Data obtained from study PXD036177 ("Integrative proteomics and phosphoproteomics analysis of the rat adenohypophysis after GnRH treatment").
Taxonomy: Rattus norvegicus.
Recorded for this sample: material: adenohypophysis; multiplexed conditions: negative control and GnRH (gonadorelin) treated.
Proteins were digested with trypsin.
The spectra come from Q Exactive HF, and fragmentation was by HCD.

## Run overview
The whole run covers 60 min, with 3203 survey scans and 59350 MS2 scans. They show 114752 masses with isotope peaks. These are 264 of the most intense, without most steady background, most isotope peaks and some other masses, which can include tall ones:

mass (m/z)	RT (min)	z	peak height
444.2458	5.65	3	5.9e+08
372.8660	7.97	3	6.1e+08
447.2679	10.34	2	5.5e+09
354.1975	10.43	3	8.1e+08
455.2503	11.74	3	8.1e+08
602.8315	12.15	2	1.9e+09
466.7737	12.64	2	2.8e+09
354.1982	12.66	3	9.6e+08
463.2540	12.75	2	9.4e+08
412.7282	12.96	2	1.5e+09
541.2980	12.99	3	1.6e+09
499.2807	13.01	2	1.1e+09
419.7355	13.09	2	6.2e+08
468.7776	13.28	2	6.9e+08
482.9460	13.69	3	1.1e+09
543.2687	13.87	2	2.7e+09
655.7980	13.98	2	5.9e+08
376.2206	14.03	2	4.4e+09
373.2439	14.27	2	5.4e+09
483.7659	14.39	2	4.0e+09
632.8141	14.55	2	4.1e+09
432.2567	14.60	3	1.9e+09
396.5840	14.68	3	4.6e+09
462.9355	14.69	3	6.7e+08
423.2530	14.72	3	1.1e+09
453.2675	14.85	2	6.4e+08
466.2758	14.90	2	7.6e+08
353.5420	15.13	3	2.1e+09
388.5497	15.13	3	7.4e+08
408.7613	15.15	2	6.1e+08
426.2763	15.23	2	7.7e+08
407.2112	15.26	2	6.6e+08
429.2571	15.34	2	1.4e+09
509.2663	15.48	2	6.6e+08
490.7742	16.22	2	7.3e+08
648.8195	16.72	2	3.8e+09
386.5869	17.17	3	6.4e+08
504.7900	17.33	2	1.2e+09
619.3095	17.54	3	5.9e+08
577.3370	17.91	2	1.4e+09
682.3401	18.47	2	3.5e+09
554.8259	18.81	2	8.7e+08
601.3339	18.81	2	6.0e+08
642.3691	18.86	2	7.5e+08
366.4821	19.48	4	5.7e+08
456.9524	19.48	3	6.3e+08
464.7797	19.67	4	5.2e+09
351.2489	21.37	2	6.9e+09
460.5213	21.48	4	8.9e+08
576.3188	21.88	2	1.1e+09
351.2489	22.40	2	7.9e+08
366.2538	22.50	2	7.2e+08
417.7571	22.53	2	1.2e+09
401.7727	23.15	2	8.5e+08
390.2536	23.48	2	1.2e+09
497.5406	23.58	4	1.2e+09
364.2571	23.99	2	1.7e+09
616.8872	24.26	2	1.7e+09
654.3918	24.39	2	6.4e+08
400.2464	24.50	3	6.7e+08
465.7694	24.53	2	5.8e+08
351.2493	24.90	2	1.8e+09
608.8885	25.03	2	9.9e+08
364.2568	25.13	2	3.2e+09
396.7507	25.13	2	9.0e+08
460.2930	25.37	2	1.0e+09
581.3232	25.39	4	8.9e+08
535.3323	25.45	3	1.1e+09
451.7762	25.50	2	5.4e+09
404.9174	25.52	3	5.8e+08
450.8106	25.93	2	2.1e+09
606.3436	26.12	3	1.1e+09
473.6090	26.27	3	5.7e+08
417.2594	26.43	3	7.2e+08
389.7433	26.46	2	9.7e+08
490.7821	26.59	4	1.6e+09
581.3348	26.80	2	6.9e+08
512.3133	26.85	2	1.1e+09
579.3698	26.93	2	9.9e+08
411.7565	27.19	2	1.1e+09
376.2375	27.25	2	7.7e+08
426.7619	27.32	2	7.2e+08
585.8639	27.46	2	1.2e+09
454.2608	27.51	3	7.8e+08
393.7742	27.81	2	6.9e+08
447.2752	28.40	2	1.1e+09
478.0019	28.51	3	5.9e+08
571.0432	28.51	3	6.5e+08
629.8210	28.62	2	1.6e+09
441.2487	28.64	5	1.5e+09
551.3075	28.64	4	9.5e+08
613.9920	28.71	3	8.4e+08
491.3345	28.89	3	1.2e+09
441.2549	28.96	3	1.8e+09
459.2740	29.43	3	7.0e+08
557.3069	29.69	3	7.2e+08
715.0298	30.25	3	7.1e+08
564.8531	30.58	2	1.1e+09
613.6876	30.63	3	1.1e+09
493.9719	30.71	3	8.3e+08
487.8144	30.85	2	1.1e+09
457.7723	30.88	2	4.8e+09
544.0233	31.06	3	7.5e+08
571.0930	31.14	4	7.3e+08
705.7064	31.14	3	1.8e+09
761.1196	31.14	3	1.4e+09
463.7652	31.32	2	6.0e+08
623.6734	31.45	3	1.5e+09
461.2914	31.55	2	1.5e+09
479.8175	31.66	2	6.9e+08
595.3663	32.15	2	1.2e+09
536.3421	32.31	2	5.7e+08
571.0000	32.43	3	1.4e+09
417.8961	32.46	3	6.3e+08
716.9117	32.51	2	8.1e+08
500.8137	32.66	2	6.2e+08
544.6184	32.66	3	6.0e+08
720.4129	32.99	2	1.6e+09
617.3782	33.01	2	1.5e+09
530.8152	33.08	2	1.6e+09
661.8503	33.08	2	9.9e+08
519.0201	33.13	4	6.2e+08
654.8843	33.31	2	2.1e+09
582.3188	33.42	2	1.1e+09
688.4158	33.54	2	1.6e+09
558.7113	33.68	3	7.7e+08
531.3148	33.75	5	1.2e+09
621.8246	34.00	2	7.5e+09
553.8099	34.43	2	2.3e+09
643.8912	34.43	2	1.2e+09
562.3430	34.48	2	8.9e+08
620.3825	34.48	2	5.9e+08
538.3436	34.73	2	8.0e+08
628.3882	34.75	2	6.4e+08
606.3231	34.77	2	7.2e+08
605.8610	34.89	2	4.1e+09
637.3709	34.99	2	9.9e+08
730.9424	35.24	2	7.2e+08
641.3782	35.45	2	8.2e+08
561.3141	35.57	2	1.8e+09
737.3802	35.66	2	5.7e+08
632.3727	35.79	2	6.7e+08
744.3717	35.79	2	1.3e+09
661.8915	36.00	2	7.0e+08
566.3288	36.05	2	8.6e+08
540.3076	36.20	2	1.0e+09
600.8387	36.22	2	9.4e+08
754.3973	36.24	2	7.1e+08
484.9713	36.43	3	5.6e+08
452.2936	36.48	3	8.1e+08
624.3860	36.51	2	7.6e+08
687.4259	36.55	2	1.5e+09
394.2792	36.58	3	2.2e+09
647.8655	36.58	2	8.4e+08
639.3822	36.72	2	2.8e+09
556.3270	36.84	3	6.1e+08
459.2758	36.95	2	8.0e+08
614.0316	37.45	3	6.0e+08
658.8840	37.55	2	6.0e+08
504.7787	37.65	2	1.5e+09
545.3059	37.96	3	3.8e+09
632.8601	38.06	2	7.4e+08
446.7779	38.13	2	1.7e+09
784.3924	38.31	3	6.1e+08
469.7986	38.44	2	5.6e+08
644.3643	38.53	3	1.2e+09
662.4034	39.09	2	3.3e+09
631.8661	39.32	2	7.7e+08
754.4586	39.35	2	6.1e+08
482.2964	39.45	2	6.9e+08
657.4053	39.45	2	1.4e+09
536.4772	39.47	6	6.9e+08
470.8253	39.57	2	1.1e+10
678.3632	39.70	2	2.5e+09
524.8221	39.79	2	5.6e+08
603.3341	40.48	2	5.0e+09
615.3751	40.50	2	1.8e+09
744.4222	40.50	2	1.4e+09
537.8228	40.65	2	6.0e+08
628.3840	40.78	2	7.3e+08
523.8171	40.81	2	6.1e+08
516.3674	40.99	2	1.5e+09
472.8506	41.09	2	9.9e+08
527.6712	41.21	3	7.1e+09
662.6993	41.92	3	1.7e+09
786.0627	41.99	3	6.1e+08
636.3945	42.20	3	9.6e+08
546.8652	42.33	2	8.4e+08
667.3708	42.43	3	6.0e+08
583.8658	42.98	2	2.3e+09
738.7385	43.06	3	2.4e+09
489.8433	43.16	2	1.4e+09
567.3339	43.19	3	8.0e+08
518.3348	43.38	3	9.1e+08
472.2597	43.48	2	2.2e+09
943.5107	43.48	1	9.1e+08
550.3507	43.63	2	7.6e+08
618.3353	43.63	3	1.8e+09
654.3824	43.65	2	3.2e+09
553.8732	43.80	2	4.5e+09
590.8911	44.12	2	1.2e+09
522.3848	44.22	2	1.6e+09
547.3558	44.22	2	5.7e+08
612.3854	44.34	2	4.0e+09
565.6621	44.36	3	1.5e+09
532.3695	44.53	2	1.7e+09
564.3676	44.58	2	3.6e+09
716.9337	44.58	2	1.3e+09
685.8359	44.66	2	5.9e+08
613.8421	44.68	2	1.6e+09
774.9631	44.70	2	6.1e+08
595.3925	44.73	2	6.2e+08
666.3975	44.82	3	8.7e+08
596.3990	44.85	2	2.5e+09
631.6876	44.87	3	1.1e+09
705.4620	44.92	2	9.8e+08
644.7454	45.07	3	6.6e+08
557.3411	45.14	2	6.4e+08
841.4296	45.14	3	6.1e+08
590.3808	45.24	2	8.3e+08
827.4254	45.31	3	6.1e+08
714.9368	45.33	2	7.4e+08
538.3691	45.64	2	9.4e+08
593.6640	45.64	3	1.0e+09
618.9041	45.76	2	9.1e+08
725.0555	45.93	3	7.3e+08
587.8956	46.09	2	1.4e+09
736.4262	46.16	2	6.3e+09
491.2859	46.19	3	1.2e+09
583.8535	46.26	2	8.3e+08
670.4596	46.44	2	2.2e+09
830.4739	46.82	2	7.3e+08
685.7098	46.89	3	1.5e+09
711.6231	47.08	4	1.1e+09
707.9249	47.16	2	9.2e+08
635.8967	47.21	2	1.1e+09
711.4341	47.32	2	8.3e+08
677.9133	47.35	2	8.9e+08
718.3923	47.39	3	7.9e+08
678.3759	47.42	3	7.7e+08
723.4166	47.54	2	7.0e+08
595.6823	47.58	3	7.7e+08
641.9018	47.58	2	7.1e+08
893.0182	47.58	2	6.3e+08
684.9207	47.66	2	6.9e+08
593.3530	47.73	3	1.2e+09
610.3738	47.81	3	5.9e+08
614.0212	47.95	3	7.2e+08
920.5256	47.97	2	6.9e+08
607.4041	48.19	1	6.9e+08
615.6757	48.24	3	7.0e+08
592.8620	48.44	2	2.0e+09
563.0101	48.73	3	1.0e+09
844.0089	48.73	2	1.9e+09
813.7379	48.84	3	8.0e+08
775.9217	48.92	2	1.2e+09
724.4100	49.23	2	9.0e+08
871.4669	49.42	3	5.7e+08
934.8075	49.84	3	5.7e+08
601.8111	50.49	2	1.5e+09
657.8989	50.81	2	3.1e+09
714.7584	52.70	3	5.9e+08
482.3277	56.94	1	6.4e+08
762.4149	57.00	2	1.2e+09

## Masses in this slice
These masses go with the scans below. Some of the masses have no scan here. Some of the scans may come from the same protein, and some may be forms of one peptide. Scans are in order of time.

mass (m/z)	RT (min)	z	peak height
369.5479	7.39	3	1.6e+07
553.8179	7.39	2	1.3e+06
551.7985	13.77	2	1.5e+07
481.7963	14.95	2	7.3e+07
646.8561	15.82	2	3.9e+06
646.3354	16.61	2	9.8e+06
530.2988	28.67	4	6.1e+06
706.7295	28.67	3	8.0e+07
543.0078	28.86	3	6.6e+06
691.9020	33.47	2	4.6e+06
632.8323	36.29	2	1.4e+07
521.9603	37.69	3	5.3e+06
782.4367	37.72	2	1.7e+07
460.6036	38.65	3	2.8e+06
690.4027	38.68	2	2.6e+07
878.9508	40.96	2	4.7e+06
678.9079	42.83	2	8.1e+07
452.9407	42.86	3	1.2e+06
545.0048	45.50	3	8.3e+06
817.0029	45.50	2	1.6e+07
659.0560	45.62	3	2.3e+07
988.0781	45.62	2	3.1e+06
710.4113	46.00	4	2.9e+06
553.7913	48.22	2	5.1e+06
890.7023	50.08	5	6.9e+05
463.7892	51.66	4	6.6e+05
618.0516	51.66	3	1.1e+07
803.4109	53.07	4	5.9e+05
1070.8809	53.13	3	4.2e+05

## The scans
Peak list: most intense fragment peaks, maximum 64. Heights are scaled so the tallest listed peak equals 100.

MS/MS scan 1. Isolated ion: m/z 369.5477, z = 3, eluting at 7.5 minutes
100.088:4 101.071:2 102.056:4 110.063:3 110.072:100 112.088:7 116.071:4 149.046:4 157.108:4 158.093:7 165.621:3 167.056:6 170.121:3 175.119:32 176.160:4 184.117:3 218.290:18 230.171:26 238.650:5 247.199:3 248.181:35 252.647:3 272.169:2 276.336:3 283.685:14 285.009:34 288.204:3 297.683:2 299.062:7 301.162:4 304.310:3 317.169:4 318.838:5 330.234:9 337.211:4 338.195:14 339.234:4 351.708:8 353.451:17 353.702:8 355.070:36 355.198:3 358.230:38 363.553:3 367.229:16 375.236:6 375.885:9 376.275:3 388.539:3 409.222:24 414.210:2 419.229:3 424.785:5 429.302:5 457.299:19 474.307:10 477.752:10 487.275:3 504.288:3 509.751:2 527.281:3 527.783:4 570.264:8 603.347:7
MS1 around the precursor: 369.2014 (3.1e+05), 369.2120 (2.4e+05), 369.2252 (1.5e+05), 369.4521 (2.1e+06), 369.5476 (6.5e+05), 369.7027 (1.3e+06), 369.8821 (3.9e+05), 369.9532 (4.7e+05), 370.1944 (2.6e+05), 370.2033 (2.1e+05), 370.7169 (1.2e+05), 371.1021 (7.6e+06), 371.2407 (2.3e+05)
Ions assigned: immonium E = 102.056 | immonium H = 110.072 | immonium R-NH3 = 112.088 | y1-H2O = 157.108 | y1-NH3 = 158.093 | y1 = 175.119 | b1++ = 184.117 | whole tag = 230.171 | b2++ = 252.647 | y2 = 288.204 | b3++ = 317.169 | a1 = 339.234 | b1 = 367.229 | y3 = 375.236 | y4 = 474.307 | b2 = 504.288 | y5 = 603.347
Candidate: (tmt)-HHEVSIR
Posterior probability: 0.99
Protein: Nuclear pore membrane glycoprotein 210 (Nup210, P11654)

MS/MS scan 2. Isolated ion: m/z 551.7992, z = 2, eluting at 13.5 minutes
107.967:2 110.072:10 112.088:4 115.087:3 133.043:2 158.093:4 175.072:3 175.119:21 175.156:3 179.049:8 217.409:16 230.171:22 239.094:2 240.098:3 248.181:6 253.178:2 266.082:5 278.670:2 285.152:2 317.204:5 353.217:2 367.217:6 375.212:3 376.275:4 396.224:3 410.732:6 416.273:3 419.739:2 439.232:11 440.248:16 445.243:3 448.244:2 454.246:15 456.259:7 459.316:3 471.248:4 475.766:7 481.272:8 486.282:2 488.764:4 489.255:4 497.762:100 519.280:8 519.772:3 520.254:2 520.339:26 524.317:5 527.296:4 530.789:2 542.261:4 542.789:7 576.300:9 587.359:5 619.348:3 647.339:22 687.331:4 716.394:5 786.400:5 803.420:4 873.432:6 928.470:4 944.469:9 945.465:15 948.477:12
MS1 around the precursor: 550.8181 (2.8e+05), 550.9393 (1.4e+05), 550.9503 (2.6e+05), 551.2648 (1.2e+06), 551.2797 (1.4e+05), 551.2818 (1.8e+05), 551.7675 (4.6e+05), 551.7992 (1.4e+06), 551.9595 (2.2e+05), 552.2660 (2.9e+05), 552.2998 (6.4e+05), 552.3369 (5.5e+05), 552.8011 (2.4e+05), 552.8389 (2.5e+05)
Ions assigned: immonium R-NH3 = 112.088 | immonium C(cam) = 133.043 | y1-NH3 = 158.093 | y1 = 175.119 | whole tag = 230.171 | b1 = 317.204 | b2 = 416.273 | y4-NH3 = 439.232 | y4 = 456.259 | y5 = 527.296 | parent-H2O++ = 542.789 | b3 = 576.300 | a4 = 619.348 | b4 = 647.339 | y6 = 687.331 | y7 = 786.400 | b7 = 928.470
Candidate: (tmt)-SVC(cam)APPSR
Posterior probability: 0.99
Protein: Nuclear pore membrane glycoprotein 210 (Nup210, P11654)

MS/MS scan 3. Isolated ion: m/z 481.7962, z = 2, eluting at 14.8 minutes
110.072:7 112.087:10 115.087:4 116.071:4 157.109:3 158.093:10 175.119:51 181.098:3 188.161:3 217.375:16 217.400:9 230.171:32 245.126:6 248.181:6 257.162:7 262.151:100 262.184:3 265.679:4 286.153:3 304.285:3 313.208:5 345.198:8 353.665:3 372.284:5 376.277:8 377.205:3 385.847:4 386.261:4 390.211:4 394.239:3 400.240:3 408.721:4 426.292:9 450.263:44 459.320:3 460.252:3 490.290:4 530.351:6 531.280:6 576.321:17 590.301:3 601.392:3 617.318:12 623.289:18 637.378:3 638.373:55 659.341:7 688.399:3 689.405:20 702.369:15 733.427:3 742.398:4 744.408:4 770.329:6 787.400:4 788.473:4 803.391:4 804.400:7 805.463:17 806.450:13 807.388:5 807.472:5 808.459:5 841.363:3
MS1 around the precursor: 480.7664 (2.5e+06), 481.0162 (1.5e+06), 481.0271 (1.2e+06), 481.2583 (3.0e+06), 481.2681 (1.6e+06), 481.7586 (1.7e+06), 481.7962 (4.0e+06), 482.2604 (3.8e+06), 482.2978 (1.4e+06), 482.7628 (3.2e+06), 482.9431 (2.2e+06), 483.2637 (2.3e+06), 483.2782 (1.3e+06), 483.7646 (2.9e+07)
Ions assigned: nothing assigned
Candidate: none found

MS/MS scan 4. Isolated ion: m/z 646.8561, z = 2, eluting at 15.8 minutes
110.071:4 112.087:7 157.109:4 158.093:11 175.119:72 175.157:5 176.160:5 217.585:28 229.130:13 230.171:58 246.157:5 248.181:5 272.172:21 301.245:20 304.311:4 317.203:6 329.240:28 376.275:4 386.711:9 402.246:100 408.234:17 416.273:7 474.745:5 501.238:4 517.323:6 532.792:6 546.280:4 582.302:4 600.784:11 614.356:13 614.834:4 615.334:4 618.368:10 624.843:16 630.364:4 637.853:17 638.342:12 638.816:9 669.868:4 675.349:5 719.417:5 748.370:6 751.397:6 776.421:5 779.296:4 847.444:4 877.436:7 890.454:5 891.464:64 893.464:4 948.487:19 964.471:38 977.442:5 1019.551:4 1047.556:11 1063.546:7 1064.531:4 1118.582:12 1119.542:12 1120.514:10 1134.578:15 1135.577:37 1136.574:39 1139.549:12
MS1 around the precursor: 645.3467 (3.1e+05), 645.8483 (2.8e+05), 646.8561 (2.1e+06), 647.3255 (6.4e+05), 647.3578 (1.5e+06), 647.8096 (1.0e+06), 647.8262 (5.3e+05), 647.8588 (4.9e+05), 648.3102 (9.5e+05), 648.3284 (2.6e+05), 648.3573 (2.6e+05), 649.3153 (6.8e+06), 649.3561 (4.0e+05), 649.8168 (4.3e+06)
Ions assigned: immonium R-NH3 = 112.087 | y1-H2O = 157.109 | y1-NH3 = 158.093 | y1 = 175.119 | y2-NH3 = 229.130 | whole tag = 230.171 | y2 = 246.157 | a1 = 301.245 | b1 = 329.240 | y4 = 402.246 | b2 = 416.273 | b3 = 517.323 | b4 = 618.368 | parent-H2O++ = 637.853 | parent-NH3++ = 638.342 | y7 = 675.349 | b5 = 719.417 | y9 = 877.436 | b7 = 891.464 | b8 = 948.487 | y10 = 964.471 | b9 = 1047.556 | b10 = 1118.582
Candidate: (tmt)-VSTTTGDGVAR
Posterior probability: 0.99
Protein: DENN domain containing 1A (Dennd1a, A0ABK0LPF5)

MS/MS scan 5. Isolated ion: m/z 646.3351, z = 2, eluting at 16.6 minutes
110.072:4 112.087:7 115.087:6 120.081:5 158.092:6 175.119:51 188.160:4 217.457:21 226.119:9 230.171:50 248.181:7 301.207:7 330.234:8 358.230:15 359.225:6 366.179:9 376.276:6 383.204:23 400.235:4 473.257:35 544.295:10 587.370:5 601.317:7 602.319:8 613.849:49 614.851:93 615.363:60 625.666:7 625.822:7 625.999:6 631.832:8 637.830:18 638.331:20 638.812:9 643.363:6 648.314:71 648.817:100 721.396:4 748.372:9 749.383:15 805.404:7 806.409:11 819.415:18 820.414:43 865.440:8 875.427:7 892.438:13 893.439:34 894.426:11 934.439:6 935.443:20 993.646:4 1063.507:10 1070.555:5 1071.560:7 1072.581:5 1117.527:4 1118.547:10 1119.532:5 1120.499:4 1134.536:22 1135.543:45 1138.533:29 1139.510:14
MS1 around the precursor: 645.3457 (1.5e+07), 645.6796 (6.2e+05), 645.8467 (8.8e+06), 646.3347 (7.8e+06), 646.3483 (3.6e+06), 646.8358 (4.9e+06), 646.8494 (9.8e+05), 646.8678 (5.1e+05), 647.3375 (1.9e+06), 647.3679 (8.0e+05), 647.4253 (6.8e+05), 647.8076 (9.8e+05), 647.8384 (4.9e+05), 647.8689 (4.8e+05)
Ions assigned: immonium R-NH3 = 112.087 | immonium F = 120.081 | y1-NH3 = 158.092 | y1 = 175.119 | whole tag = 230.171 | a1 = 330.234 | b1 = 358.230 | y7-NH3++ = 366.179 | y3-NH3 = 383.204 | y3 = 400.235 | b2 = 473.257 | b3 = 544.295 | b4 = 601.317 | b6 = 805.404 | y8 = 819.415 | b7 = 892.438 | y9 = 934.439
Candidate: (tmt)-QDAGFGSPQR
Posterior probability: 0.99
Protein: Coiled-coil domain-containing protein 86 (Ccdc86, Q5XIB5)

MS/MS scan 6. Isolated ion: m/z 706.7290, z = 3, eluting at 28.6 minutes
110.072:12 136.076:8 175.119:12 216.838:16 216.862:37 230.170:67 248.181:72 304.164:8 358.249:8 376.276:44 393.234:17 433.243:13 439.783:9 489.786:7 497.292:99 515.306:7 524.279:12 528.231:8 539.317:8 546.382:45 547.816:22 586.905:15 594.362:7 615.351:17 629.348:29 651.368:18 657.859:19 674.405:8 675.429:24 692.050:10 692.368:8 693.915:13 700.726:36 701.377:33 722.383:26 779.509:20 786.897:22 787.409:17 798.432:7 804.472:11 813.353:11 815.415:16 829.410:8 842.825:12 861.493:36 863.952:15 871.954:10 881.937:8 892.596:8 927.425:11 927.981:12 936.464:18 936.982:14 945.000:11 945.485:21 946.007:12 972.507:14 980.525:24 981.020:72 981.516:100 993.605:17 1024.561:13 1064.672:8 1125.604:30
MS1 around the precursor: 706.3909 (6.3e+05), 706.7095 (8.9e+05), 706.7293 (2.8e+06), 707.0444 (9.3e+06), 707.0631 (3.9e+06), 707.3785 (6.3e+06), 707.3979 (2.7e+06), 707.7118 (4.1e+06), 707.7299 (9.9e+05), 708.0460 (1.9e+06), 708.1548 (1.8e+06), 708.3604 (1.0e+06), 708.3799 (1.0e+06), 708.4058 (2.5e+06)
Ions assigned: immonium Y = 136.076 | whole tag = 230.170 | b2++ = 358.249 | y1 = 376.276 | b3++ = 439.783 | b4++ = 497.292 | y3 = 546.382 | b5++ = 547.816 | b6++ = 629.348 | b7++ = 657.859 | y4 = 675.429 | parent-H2O+++ = 700.726 | b8++ = 722.383 | b9++ = 786.897 | y5 = 804.472 | b10++ = 815.415 | y6 = 861.493 | b11++ = 871.954 | y7 = 1024.561 | y8 = 1125.604
Candidate: (tmt)-K(tmt)QYDTYGEEGLK(tmt)
Posterior probability: 0.99
Protein: DnaJ homolog subfamily B member 11 (Dnajb11, Q6TUG0)

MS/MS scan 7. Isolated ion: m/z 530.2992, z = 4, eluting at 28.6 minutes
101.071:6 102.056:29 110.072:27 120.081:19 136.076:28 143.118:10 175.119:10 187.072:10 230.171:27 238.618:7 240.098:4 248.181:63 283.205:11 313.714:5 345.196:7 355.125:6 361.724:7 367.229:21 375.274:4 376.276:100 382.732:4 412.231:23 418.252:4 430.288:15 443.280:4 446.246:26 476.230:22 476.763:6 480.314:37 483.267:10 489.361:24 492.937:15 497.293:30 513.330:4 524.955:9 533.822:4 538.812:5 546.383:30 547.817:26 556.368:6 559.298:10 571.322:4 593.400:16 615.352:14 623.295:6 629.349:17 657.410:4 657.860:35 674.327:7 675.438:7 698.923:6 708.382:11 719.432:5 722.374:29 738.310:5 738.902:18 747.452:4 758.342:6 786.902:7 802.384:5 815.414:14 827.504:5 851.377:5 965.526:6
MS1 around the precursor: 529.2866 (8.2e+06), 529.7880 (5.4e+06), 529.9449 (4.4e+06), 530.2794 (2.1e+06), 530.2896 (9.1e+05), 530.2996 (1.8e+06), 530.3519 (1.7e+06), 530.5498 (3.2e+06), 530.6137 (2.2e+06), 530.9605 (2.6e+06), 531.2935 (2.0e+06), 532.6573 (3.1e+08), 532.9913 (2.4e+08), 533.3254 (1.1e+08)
Same neutral mass as scan 6, in a different charge state and at about the same time. The peaks in common include that scan's b4++, b5++, b6++, b7++, b9++, b10++, y1 and y3.
Ions assigned: immonium Q = 101.071 | immonium E = 102.056 | immonium Y = 136.076 | whole tag = 230.171 | y1 = 376.276 | y2 = 489.361 | b4++ = 497.293 | b5-H2O++ = 538.812 | y3 = 546.383 | b5++ = 547.817 | b6++ = 629.349 | y4-H2O = 657.410 | b7++ = 657.860 | b9++ = 786.902 | b10++ = 815.414
Candidate: (tmt)-K(tmt)QYDTYGEEGLK(tmt)
Posterior probability: 0.99
Protein: DnaJ homolog subfamily B member 11 (Dnajb11, Q6TUG0)
Probable second peptide in the scan: (tmt)-HLIEQDFPGM(ox)R [z=3] - y1 = 175.119 | y4 = 476.230 | b2 = 480.314 | b3 = 593.400 | y5 = 623.295 | b6 = 965.526

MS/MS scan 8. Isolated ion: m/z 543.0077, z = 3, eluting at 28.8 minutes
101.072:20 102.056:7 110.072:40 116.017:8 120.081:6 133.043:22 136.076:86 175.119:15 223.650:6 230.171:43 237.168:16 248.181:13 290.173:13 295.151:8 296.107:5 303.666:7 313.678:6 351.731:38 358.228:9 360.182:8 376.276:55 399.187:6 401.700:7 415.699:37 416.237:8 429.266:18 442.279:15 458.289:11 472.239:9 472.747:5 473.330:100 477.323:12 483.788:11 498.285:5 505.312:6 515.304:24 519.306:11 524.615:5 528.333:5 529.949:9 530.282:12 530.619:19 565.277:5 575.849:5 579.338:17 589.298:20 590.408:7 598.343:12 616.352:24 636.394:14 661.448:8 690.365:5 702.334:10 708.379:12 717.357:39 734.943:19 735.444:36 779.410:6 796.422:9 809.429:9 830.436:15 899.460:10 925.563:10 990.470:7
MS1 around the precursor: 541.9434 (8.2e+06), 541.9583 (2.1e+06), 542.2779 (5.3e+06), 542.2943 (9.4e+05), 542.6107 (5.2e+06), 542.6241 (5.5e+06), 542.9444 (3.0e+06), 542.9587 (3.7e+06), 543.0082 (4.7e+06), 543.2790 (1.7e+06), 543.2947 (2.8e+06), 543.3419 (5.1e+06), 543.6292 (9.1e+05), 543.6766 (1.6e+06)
Ions assigned: immonium Y = 136.076 | whole tag = 230.171 | b2++ = 351.731 | y1 = 376.276 | y2 = 477.323 | b4++ = 483.788 | b5++ = 519.306 | b6++ = 575.849 | y3 = 590.408 | y4 = 661.448 | y6 = 925.563
Candidate: (tmt)-K(tmt)DYTALTK(tmt)
Posterior probability: 0.99
Protein: Transcriptional regulator ATRX (Atrx, A0A8I6GFB1)

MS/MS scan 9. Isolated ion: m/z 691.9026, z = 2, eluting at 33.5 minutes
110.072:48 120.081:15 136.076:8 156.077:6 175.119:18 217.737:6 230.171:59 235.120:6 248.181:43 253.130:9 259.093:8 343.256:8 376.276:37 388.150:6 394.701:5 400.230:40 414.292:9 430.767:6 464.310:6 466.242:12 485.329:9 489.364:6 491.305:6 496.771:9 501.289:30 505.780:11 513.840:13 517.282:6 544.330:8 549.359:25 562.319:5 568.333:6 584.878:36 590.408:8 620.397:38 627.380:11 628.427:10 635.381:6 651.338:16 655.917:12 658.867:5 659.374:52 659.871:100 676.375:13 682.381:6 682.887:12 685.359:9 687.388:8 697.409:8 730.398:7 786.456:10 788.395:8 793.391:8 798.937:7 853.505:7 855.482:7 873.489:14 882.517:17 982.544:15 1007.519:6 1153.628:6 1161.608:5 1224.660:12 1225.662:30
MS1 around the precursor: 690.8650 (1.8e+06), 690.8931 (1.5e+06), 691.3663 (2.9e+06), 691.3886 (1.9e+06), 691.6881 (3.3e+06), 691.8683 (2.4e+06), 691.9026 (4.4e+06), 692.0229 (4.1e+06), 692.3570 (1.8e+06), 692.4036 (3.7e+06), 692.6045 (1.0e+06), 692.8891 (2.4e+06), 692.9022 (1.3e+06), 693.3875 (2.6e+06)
Ions assigned: immonium Y = 136.076 | whole tag = 230.171 | y1 = 376.276 | y2 = 489.364 | b3 = 501.289 | y3 = 590.408 | parent-H2O++ = 682.887 | b5 = 793.391 | y5 = 882.517 | b7 = 1007.519
Candidate: (tmt)-GVDYETLK(tmt)
Posterior probability: 0.90
Protein: All-trans-retinol 13,14-reductase (Retsat, Q8VHE9)

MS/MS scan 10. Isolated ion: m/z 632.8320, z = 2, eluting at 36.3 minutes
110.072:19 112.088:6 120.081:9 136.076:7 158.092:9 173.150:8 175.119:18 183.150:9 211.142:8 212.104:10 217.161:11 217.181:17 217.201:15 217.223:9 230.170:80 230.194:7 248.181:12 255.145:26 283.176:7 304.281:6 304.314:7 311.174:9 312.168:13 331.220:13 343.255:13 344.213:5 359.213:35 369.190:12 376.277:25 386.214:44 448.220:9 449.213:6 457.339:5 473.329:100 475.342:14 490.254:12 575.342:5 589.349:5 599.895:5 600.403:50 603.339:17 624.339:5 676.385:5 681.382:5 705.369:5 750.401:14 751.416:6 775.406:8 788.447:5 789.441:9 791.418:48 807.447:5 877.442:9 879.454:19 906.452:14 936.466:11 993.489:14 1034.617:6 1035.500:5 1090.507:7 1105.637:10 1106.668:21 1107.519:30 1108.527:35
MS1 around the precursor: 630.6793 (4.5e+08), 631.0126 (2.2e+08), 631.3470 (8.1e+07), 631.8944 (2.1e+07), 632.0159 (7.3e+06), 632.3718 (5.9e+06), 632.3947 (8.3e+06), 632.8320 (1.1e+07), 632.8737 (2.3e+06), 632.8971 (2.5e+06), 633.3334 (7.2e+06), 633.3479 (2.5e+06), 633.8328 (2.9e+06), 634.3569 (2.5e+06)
Ions assigned: immonium R-NH3 = 112.088 | immonium F = 120.081 | y1-NH3 = 158.092 | y1 = 175.119 | internal GGP = 212.104 | whole tag = 230.170 | y2-NH3 = 255.145 | y3-NH3 = 312.168 | a1 = 331.220 | b1 = 359.213 | y4-NH3 = 369.190 | y4 = 386.214 | b2 = 490.254 | a3 = 575.342 | b3 = 603.339 | b4 = 750.401 | y7 = 775.406 | b5 = 879.454 | y8 = 906.452 | b6 = 936.466 | b7 = 993.489
Candidate: (tmt)-EMLFEGGPR
Posterior probability: 0.99
Protein: Nuclear pore membrane glycoprotein 210 (Nup210, P11654)

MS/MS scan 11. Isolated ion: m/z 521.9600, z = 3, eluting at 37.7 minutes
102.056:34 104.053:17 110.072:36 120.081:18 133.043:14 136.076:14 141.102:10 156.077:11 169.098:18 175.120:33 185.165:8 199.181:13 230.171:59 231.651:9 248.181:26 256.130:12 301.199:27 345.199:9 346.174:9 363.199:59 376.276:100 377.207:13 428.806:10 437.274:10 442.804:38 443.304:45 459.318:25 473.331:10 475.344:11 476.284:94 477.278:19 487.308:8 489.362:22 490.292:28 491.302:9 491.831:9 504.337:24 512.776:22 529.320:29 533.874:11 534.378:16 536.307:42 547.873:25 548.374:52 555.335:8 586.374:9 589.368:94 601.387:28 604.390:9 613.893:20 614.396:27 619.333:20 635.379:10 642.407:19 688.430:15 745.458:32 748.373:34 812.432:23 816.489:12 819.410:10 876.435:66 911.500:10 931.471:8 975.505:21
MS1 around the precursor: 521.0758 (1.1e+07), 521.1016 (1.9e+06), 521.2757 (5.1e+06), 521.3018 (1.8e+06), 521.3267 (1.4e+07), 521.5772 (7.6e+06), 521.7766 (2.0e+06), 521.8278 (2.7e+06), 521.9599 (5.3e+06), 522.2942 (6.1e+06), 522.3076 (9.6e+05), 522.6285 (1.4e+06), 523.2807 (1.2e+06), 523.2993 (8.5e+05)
Ions assigned: immonium E = 102.056 | immonium M = 104.053 | y1 = 175.120 | whole tag = 230.171 | y3-NH3 = 346.174 | y3 = 363.199 | b1 = 377.207 | y4 = 476.284 | b2 = 490.292 | b3-CH4SO = 555.335 | y5 = 589.368 | b3 = 619.333 | y6 = 688.430 | y7 = 745.458 | b4 = 748.373 | b6-CH4SO = 812.432 | y8 = 816.489 | b5 = 819.410 | b6 = 876.435 | b7-CH4SO = 911.500 | b7 = 975.505
Candidate: (tmt)-M(ox)IEEAGVIISTR
Posterior probability: 0.99
Protein: Cytosolic acyl coenzyme A thioester hydrolase (Acot7, Q64559)

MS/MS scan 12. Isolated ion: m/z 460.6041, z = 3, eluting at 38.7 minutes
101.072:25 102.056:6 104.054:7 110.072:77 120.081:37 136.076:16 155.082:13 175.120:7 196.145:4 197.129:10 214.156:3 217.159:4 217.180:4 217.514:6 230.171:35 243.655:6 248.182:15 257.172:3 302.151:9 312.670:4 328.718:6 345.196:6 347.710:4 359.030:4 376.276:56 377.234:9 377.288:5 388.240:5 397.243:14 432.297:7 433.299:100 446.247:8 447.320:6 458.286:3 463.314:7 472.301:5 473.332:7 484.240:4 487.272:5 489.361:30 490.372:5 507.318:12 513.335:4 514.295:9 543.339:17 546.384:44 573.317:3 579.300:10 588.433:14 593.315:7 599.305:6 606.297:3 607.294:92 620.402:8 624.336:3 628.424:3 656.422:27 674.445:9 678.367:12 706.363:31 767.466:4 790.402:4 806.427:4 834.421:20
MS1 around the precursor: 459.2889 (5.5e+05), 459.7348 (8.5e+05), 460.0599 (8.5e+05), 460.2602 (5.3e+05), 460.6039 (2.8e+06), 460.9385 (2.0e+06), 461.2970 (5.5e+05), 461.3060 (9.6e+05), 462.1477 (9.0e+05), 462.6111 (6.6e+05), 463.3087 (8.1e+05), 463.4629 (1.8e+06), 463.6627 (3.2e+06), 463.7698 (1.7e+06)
Ions assigned: immonium Q = 101.072 | immonium F = 120.081 | whole tag = 230.171 | b1 = 345.196 | y1 = 376.276 | y2 = 433.299 | y3 = 546.384 | a3 = 579.300 | b3 = 607.294 | y4 = 674.445 | a4 = 678.367 | b4 = 706.363 | a5 = 806.427 | b5 = 834.421
Candidate: (tmt)-DDFVQIGK(tmt)
Posterior probability: 0.98
Protein: Nuclear pore membrane glycoprotein 210 (Nup210, P11654)

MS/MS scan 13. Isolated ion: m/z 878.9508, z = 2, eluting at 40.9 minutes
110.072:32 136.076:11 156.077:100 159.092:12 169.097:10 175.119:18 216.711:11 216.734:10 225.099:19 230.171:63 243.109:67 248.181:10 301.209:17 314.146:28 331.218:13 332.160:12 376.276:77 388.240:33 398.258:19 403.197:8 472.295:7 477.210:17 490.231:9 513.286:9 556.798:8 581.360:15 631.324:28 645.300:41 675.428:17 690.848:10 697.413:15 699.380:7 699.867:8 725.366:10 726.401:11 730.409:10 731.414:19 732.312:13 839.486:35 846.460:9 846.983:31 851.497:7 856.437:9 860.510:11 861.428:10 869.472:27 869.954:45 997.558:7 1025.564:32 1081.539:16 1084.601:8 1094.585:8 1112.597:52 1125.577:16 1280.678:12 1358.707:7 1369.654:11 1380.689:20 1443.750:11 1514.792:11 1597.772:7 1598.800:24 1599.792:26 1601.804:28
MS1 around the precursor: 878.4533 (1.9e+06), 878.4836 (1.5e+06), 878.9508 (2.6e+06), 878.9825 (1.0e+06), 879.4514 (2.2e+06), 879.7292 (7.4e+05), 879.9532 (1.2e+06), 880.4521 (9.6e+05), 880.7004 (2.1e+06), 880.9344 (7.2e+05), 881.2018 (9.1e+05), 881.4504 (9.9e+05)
Ions assigned: immonium H = 110.072 | immonium Y = 136.076 | y1 = 156.077 | immonium W = 159.092 | internal PA = 169.097 | y2-H2O = 225.099 | whole tag = 230.171 | y2 = 243.109 | b1 = 301.209 | y3 = 314.146 | internal PAY = 332.160 | b2 = 388.240 | internal PAYA = 403.197 | y4 = 477.210 | internal PAYAS = 490.231 | y6 = 645.300 | b6 = 726.401 | b7 = 839.486 | b8 = 1025.564 | a9 = 1084.601 | b9-H2O = 1094.585 | b9 = 1112.597 | b11 = 1280.678 | y13 = 1369.654 | b12 = 1443.750 | b13 = 1514.792
Candidate: (tmt)-ASPPSGLWSPAYASH
Posterior probability: 0.99
Protein: Nuclear pore membrane glycoprotein 210 (Nup210, P11654)

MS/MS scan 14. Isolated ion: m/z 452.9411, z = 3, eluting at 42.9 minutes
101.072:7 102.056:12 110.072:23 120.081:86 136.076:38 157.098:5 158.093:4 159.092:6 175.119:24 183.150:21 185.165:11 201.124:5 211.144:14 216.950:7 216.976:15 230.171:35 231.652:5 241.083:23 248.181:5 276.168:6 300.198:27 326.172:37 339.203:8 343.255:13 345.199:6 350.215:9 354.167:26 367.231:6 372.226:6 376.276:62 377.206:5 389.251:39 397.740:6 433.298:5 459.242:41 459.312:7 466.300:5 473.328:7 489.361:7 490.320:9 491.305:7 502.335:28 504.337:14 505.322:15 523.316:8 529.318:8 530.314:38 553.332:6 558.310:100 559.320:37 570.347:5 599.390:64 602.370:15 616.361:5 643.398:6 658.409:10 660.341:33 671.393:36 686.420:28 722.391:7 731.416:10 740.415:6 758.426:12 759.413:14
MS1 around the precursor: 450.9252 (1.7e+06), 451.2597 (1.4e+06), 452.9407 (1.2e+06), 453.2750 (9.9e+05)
Ions assigned: y1-NH3 = 158.093 | y1 = 175.119 | whole tag = 230.171 | y2 = 276.168 | y5++ = 300.198 | b1 = 345.199 | y3-NH3 = 372.226 | y3 = 389.251 | b3 = 459.242 | y4 = 502.335 | a4 = 530.314 | b4 = 558.310 | y5 = 599.390 | a5 = 643.398 | b5 = 671.393 | y6 = 686.420 | b6-H2O = 740.415 | b6 = 758.426
Candidate: (tmt)-DGGVLSPILTR
Posterior probability: 0.99
Protein: Mesoderm-specific transcript homolog protein (Mest, Q6P5P5)

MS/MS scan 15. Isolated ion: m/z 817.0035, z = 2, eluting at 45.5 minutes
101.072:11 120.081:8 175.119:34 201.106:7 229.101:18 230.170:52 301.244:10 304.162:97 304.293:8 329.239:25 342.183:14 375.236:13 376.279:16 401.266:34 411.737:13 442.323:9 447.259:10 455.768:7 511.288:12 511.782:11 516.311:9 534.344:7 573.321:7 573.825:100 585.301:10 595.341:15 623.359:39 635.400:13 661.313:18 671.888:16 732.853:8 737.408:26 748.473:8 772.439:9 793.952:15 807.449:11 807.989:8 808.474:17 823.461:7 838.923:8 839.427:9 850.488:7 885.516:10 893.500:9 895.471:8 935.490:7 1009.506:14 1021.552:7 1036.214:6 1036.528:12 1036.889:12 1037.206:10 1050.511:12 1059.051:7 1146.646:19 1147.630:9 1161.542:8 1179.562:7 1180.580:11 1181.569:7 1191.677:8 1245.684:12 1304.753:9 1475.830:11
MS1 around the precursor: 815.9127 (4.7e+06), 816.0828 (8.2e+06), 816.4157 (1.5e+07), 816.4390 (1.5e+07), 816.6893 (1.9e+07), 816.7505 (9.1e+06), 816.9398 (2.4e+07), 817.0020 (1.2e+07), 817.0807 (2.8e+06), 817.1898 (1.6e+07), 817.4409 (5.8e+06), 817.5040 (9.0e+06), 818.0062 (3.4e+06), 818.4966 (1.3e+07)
Ions assigned: whole tag = 230.170 | a1 = 301.244 | b1 = 329.239 | y1 = 376.279 | b2 = 442.323 | y3 = 534.344 | y4 = 635.400 | y5 = 748.473 | b5 = 772.439 | parent-H2O++ = 807.989 | parent-NH3++ = 808.474 | b6 = 885.516 | y9 = 1191.677 | y10 = 1304.753
Candidate: (tmt)-VLSENILTGTK(tmt)
Posterior probability: 0.90
Protein: Cytosolic acyl coenzyme A thioester hydrolase (Acot7, Q64559)

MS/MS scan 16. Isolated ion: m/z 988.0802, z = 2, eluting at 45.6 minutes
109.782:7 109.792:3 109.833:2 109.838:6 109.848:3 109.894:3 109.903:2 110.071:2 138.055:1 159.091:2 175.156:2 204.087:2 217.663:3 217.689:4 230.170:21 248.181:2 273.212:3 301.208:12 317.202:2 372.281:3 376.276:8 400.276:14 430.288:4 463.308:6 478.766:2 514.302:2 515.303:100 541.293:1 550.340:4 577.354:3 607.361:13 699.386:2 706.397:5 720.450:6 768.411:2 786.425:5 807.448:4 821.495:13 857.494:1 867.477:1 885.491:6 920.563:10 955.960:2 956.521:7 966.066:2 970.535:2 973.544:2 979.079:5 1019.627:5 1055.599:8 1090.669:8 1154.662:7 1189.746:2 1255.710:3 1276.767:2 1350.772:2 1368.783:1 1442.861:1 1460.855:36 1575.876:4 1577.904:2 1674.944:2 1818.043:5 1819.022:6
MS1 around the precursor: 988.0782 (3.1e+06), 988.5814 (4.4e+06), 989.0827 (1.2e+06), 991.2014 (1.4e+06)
Ions assigned: whole tag = 230.170 | a1 = 273.212 | b1 = 301.208 | a2 = 372.281 | y1 = 376.276 | b2 = 400.276 | y2 = 463.308 | b3 = 515.303 | y3 = 550.340 | y4 = 607.361 | b5 = 699.386 | y5 = 720.450 | b6-H2O = 768.411 | b6 = 786.425 | y6 = 821.495 | a7 = 857.494 | b7-H2O = 867.477 | b7 = 885.491 | y7 = 920.563 | b8 = 956.521 | parent-H2O++ = 979.079 | y8 = 1019.627 | b9 = 1055.599 | y9 = 1090.669 | b10 = 1154.662 | y10 = 1189.746 | b11 = 1255.710 | y11 = 1276.767 | b12-H2O = 1350.772 | b12 = 1368.783 | y13 = 1460.855 | y14 = 1575.876 | y15 = 1674.944
Candidate: (tmt)-AVDPSSVAVVTLGSSK(tmt)
Posterior probability: 0.99
Protein: Nuclear pore membrane glycoprotein 210 (Nup210, P11654)

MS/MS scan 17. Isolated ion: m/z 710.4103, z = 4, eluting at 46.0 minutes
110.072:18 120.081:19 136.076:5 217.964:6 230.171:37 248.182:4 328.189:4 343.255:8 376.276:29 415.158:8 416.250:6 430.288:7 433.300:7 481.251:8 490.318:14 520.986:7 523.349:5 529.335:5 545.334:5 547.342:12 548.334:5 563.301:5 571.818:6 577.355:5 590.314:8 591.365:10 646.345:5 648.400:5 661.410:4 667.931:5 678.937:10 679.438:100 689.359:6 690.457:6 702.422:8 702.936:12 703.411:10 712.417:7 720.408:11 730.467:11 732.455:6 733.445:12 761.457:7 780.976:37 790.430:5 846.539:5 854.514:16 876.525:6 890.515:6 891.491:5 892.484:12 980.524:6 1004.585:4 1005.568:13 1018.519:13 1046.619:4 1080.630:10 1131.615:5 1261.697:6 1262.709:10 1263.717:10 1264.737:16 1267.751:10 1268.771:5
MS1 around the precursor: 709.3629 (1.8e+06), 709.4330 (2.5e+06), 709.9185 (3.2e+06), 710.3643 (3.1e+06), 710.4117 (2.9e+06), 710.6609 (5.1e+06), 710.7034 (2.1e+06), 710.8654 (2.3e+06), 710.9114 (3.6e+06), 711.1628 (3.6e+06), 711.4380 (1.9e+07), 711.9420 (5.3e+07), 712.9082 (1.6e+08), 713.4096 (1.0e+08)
Ions assigned: immonium H = 110.072 | immonium F = 120.081 | whole tag = 230.171 | y1 = 376.276 | b2 = 430.288 | y11+++ = 520.986 | b3 = 590.314 | y9++ = 667.931 | b4 = 703.411 | y10++ = 732.455 | y11++ = 780.976 | b5 = 790.430 | y12++ = 854.514 | b8 = 1018.519 | b9 = 1131.615 | y20++ = 1261.697
Candidate: (tmt)-SLC(cam)LSNGGIFPETHRPLLLQK(tmt)
Posterior probability: 0.99
Protein: Mesoderm-specific transcript homolog protein (Mest, Q6P5P5)

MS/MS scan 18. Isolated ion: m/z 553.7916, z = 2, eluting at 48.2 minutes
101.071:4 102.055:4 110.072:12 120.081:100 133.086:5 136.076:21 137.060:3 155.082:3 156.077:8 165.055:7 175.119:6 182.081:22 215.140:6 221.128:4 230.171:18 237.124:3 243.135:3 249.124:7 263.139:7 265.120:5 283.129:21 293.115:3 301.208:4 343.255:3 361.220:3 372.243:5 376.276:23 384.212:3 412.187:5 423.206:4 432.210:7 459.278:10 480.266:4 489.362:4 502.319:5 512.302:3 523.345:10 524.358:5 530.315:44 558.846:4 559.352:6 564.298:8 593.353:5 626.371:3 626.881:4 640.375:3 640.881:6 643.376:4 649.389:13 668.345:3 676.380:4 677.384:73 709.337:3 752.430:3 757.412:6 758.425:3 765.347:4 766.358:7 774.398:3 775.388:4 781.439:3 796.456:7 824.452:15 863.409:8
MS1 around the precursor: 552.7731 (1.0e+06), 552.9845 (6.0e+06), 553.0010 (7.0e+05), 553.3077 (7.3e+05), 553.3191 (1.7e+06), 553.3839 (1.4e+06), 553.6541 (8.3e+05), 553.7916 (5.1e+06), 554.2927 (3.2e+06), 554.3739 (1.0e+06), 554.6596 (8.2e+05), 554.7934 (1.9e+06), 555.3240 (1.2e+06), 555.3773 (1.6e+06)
Ions assigned: immonium F = 120.081 | immonium Y = 136.076 | y1 = 182.081 | internal FT-CO = 221.128 | whole tag = 230.171 | internal FT = 249.124 | y2-H2O = 265.120 | y2 = 283.129 | b1 = 301.208 | b2 = 372.243 | y3-H2O = 412.187 | b3 = 459.278 | a4 = 502.319 | b4-H2O = 512.302 | b4 = 530.315 | a5 = 649.389 | b5 = 677.384 | a6 = 796.456 | b6 = 824.452
Candidate: (tmt)-AASAFFTY
Posterior probability: 0.99
Protein: Cytosolic acyl coenzyme A thioester hydrolase (Acot7, Q64559)

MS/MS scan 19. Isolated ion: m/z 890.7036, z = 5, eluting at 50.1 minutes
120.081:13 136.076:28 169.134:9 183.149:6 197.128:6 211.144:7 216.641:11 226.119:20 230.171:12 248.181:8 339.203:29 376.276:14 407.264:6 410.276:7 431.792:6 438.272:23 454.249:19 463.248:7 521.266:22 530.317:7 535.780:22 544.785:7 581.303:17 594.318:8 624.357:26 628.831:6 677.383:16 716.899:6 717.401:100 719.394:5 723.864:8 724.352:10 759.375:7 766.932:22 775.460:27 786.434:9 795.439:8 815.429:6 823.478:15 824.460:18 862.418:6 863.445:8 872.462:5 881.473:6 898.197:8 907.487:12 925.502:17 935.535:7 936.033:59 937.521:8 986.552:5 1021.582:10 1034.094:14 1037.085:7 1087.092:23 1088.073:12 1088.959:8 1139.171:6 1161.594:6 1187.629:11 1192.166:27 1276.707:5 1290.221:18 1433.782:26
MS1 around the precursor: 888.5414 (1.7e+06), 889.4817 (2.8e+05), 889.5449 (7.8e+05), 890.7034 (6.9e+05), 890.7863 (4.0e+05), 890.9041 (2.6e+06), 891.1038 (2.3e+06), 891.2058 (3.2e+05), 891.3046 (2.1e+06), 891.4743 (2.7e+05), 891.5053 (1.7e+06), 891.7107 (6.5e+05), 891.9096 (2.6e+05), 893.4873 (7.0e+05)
Relative to scan 18, this peptide measures about 3342.91 Da heavier. Shared peaks include that scan's b4, b5 and b6.
Ions assigned: immonium F = 120.081 | immonium Y = 136.076 | internal PV-CO = 169.134 | internal PL-CO = 183.149 | internal PV = 197.128 | internal PL = 211.144 | internal PQ = 226.119 | whole tag = 230.171 | internal PQL = 339.203 | y1 = 376.276 | internal PLPV = 407.264 | y3++ = 431.792 | internal VPQL = 438.272 | b4 = 530.317 | y12+++ = 624.357 | b5 = 677.383 | y8++ = 717.401 | y9++ = 766.932 | y10++ = 823.478 | b6 = 824.460 | b7-H2O = 907.487 | b7 = 925.502 | y12++ = 936.033 | y21+++ = 1021.582 | y14++ = 1034.094 | b16++ = 1087.092 | y16++ = 1139.171 | b9 = 1187.629 | b18++ = 1192.166 | b20++ = 1290.221 | y8 = 1433.782
Candidate: (tmt)-AASAFFTYVSLNQEGK(tmt)PLPVPQLVPETEDEK(tmt)K(tmt)
Posterior probability: 0.90
Protein: Cytosolic acyl coenzyme A thioester hydrolase (Acot7, Q64559)

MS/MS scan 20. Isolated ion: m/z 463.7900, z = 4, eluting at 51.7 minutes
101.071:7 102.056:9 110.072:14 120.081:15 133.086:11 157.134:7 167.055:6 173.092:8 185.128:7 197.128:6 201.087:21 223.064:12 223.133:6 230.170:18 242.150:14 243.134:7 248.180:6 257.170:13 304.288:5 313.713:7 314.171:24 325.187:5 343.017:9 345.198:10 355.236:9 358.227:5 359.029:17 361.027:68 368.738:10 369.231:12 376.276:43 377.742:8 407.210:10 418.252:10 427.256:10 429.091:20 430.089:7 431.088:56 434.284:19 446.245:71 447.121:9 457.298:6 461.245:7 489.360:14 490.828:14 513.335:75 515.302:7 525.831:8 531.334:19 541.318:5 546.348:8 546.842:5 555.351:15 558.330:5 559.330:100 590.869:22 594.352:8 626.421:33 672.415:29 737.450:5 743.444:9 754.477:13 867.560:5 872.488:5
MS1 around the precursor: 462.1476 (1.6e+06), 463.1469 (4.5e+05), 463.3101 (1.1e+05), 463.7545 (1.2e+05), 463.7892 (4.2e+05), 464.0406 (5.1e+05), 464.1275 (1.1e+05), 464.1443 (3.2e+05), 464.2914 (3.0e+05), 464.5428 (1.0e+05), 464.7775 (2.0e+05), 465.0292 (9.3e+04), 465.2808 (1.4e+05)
Ions assigned: immonium Q = 101.071 | immonium E = 102.056 | immonium H = 110.072 | internal LA-CO = 157.134 | internal AE-CO = 173.092 | internal LA = 185.128 | internal AE = 201.087 | whole tag = 230.170 | internal LQ = 242.150 | internal EL = 243.134 | y2++ = 257.170 | y3++ = 313.713 | internal LAE = 314.171 | b1 = 345.198 | internal LLQ = 355.236 | y4-NH3++ = 369.231 | y1 = 376.276 | y4++ = 377.742 | a2 = 418.252 | internal ILAE = 427.256 | y5++ = 434.284 | b2 = 446.245 | y6++ = 490.828 | y2 = 513.335 | a3 = 531.334 | b3-H2O = 541.318 | y7-H2O++ = 546.348 | y7++ = 555.351 | b3 = 559.330 | y8++ = 590.869 | y3 = 626.421 | b4 = 672.415 | y4-NH3 = 737.450 | b5 = 743.444 | y4 = 754.477 | y5 = 867.560 | b6 = 872.488
Candidate: (tmt)-DTILAELLQIHK(tmt)
Posterior probability: 0.99
Protein: Transcriptional regulator ATRX (Atrx, A0A8I6GFB1)

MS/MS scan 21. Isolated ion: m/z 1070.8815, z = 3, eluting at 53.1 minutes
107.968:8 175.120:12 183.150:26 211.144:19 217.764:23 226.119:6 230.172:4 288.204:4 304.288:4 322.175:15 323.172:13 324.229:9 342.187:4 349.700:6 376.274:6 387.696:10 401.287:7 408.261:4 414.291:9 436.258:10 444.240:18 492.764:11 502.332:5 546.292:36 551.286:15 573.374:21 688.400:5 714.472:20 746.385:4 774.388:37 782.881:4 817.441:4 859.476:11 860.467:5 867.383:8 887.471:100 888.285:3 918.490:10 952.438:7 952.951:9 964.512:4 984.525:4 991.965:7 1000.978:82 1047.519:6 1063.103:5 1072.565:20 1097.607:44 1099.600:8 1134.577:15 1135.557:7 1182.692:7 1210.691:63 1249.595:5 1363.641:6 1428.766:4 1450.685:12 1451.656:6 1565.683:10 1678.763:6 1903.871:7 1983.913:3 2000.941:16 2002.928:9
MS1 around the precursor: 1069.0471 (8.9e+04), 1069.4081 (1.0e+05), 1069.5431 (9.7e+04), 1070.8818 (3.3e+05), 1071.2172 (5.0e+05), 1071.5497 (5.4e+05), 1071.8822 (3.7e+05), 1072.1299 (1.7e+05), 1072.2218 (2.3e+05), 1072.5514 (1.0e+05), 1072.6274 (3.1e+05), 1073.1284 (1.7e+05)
Ions assigned: y1 = 175.120 | internal LP-CO = 183.150 | internal LP = 211.144 | internal QP = 226.119 | whole tag = 230.172 | y2 = 288.204 | internal PPQ = 323.172 | internal LPI = 324.229 | internal PML = 342.187 | y3 = 401.287 | internal LPPQ = 436.258 | y4 = 502.332 | b3 = 546.292 | internal PPQLD = 551.286 | y5 = 573.374 | y6 = 688.400 | b5 = 774.388 | y7 = 817.441 | a6 = 859.476 | b6 = 887.471 | y8 = 918.490 | y17++ = 952.438 | b7 = 984.525 | y18-H2O++ = 991.965 | y18++ = 1000.978 | y9 = 1047.519 | b8 = 1097.607 | y10 = 1134.577 | a9 = 1182.692 | b9 = 1210.691 | y11 = 1249.595 | y12 = 1363.641 | y13 = 1450.685 | y14 = 1565.683 | y15 = 1678.763 | y17 = 1903.871 | y18-NH3 = 1983.913 | y18 = 2000.941
Candidate: (tmt)-MGQPMLPILPPQLDSNDSETEDATLLR
Posterior probability: 0.99
Protein: peptidylprolyl isomerase (Fkbp15, A0A8I6A7U0)

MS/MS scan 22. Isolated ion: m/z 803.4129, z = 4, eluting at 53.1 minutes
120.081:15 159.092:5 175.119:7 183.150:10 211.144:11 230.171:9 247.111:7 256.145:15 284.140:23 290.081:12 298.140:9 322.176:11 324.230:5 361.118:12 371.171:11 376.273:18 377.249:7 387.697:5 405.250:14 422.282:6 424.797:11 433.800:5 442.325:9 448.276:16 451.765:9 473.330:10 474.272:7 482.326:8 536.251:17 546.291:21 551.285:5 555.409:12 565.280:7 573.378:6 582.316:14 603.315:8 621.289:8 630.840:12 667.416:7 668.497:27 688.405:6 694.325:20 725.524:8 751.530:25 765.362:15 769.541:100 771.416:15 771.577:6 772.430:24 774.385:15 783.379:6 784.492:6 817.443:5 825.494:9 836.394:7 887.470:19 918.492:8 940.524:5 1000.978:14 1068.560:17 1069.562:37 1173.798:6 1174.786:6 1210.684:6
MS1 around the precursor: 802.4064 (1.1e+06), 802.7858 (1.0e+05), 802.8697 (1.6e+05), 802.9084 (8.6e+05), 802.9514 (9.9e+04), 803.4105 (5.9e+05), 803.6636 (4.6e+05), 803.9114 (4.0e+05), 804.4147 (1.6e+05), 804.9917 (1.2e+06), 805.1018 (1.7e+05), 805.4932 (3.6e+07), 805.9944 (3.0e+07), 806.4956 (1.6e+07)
Same neutral mass as scan 21, at another charge and at about the same time. Shared peaks include that scan's b6, b9, y1, y5, y6, y7, y8 and y18++.
Ions assigned: y1 = 175.119 | whole tag = 230.171 | b3 = 546.291 | y5 = 573.378 | y6 = 688.405 | b5 = 774.385 | y7 = 817.443 | b6 = 887.470 | y8 = 918.492 | y18++ = 1000.978 | b9 = 1210.684
Candidate: (tmt)-MGQPMLPILPPQLDSNDSETEDATLLR
Posterior probability: 0.90
Protein: peptidylprolyl isomerase (Fkbp15, A0A8I6A7U0)

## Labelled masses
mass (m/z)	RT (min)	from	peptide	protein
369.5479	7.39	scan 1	(tmt)-HHEVSIR	Nup210
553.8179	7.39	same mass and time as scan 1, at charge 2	(tmt)-HHEVSIR	Nup210
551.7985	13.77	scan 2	(tmt)-SVC(cam)APPSR	Nup210
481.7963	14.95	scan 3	not assigned	-
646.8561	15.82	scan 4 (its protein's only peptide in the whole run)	(tmt)-VSTTTGDGVAR	Dennd1a (rests on one peptide)
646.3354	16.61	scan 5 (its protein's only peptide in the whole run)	(tmt)-QDAGFGSPQR	Ccdc86 (rests on one peptide)
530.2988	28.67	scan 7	(tmt)-K(tmt)QYDTYGEEGLK(tmt)	Dnajb11
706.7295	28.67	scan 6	(tmt)-K(tmt)QYDTYGEEGLK(tmt)	Dnajb11
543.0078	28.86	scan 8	(tmt)-K(tmt)DYTALTK(tmt)	Atrx
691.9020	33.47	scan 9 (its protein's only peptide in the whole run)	(tmt)-GVDYETLK(tmt)	Retsat (rests on one peptide)
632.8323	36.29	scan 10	(tmt)-EMLFEGGPR	Nup210
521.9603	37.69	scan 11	(tmt)-M(ox)IEEAGVIISTR	Acot7
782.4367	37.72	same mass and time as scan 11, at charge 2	(tmt)-M(ox)IEEAGVIISTR	Acot7
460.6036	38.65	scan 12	(tmt)-DDFVQIGK(tmt)	Nup210
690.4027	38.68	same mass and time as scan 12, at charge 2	(tmt)-DDFVQIGK(tmt)	Nup210
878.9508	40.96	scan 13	(tmt)-ASPPSGLWSPAYASH	Nup210
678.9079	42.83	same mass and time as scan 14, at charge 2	(tmt)-DGGVLSPILTR	Mest
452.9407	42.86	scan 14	(tmt)-DGGVLSPILTR	Mest
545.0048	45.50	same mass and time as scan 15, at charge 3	(tmt)-VLSENILTGTK(tmt)	Acot7
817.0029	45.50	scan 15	(tmt)-VLSENILTGTK(tmt)	Acot7
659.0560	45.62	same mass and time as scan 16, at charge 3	(tmt)-AVDPSSVAVVTLGSSK(tmt)	Nup210
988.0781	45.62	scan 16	(tmt)-AVDPSSVAVVTLGSSK(tmt)	Nup210
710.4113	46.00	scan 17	(tmt)-SLC(cam)LSNGGIFPETHRPLLLQK(tmt)	Mest
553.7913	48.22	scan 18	(tmt)-AASAFFTY	Acot7
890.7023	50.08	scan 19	(tmt)-AASAFFTYVSLNQEGK(tmt)PLPVPQLVPETEDEK(tmt)K(tmt)	Acot7
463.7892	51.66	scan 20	(tmt)-DTILAELLQIHK(tmt)	Atrx
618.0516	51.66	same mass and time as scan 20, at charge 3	(tmt)-DTILAELLQIHK(tmt)	Atrx
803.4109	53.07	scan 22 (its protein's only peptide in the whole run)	(tmt)-MGQPMLPILPPQLDSNDSETEDATLLR	Fkbp15 (rests on one peptide)
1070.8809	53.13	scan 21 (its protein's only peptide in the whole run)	(tmt)-MGQPMLPILPPQLDSNDSETEDATLLR	Fkbp15 (rests on one peptide)

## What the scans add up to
- Scans 1, 2, 10, 12, 13 and 16: 6 peptides of Nuclear pore membrane glycoprotein 210 (Nup210, P11654). These scans cover residues 645-669, 744-751, 1226-1232, 1430-1437 and 1872-1886 of its 1886 residues.
- Scans 8 and 20: 2 peptides of Transcriptional regulator ATRX (Atrx, A0A8I6GFB1). These scans cover residues 1796-1803 and 2213-2224 of its 2471 residues.
- Scans 11, 15, 18 and 19: 4 peptides of Cytosolic acyl coenzyme A thioester hydrolase (Acot7, Q64559). These scans cover residues 80-91, 143-153 and 326-357 of its 381 residues.
- Scans 14 and 17: 2 peptides of Mesoderm-specific transcript homolog protein (Mest, Q6P5P5). These scans cover residues 172-192 and 196-206 of its 335 residues.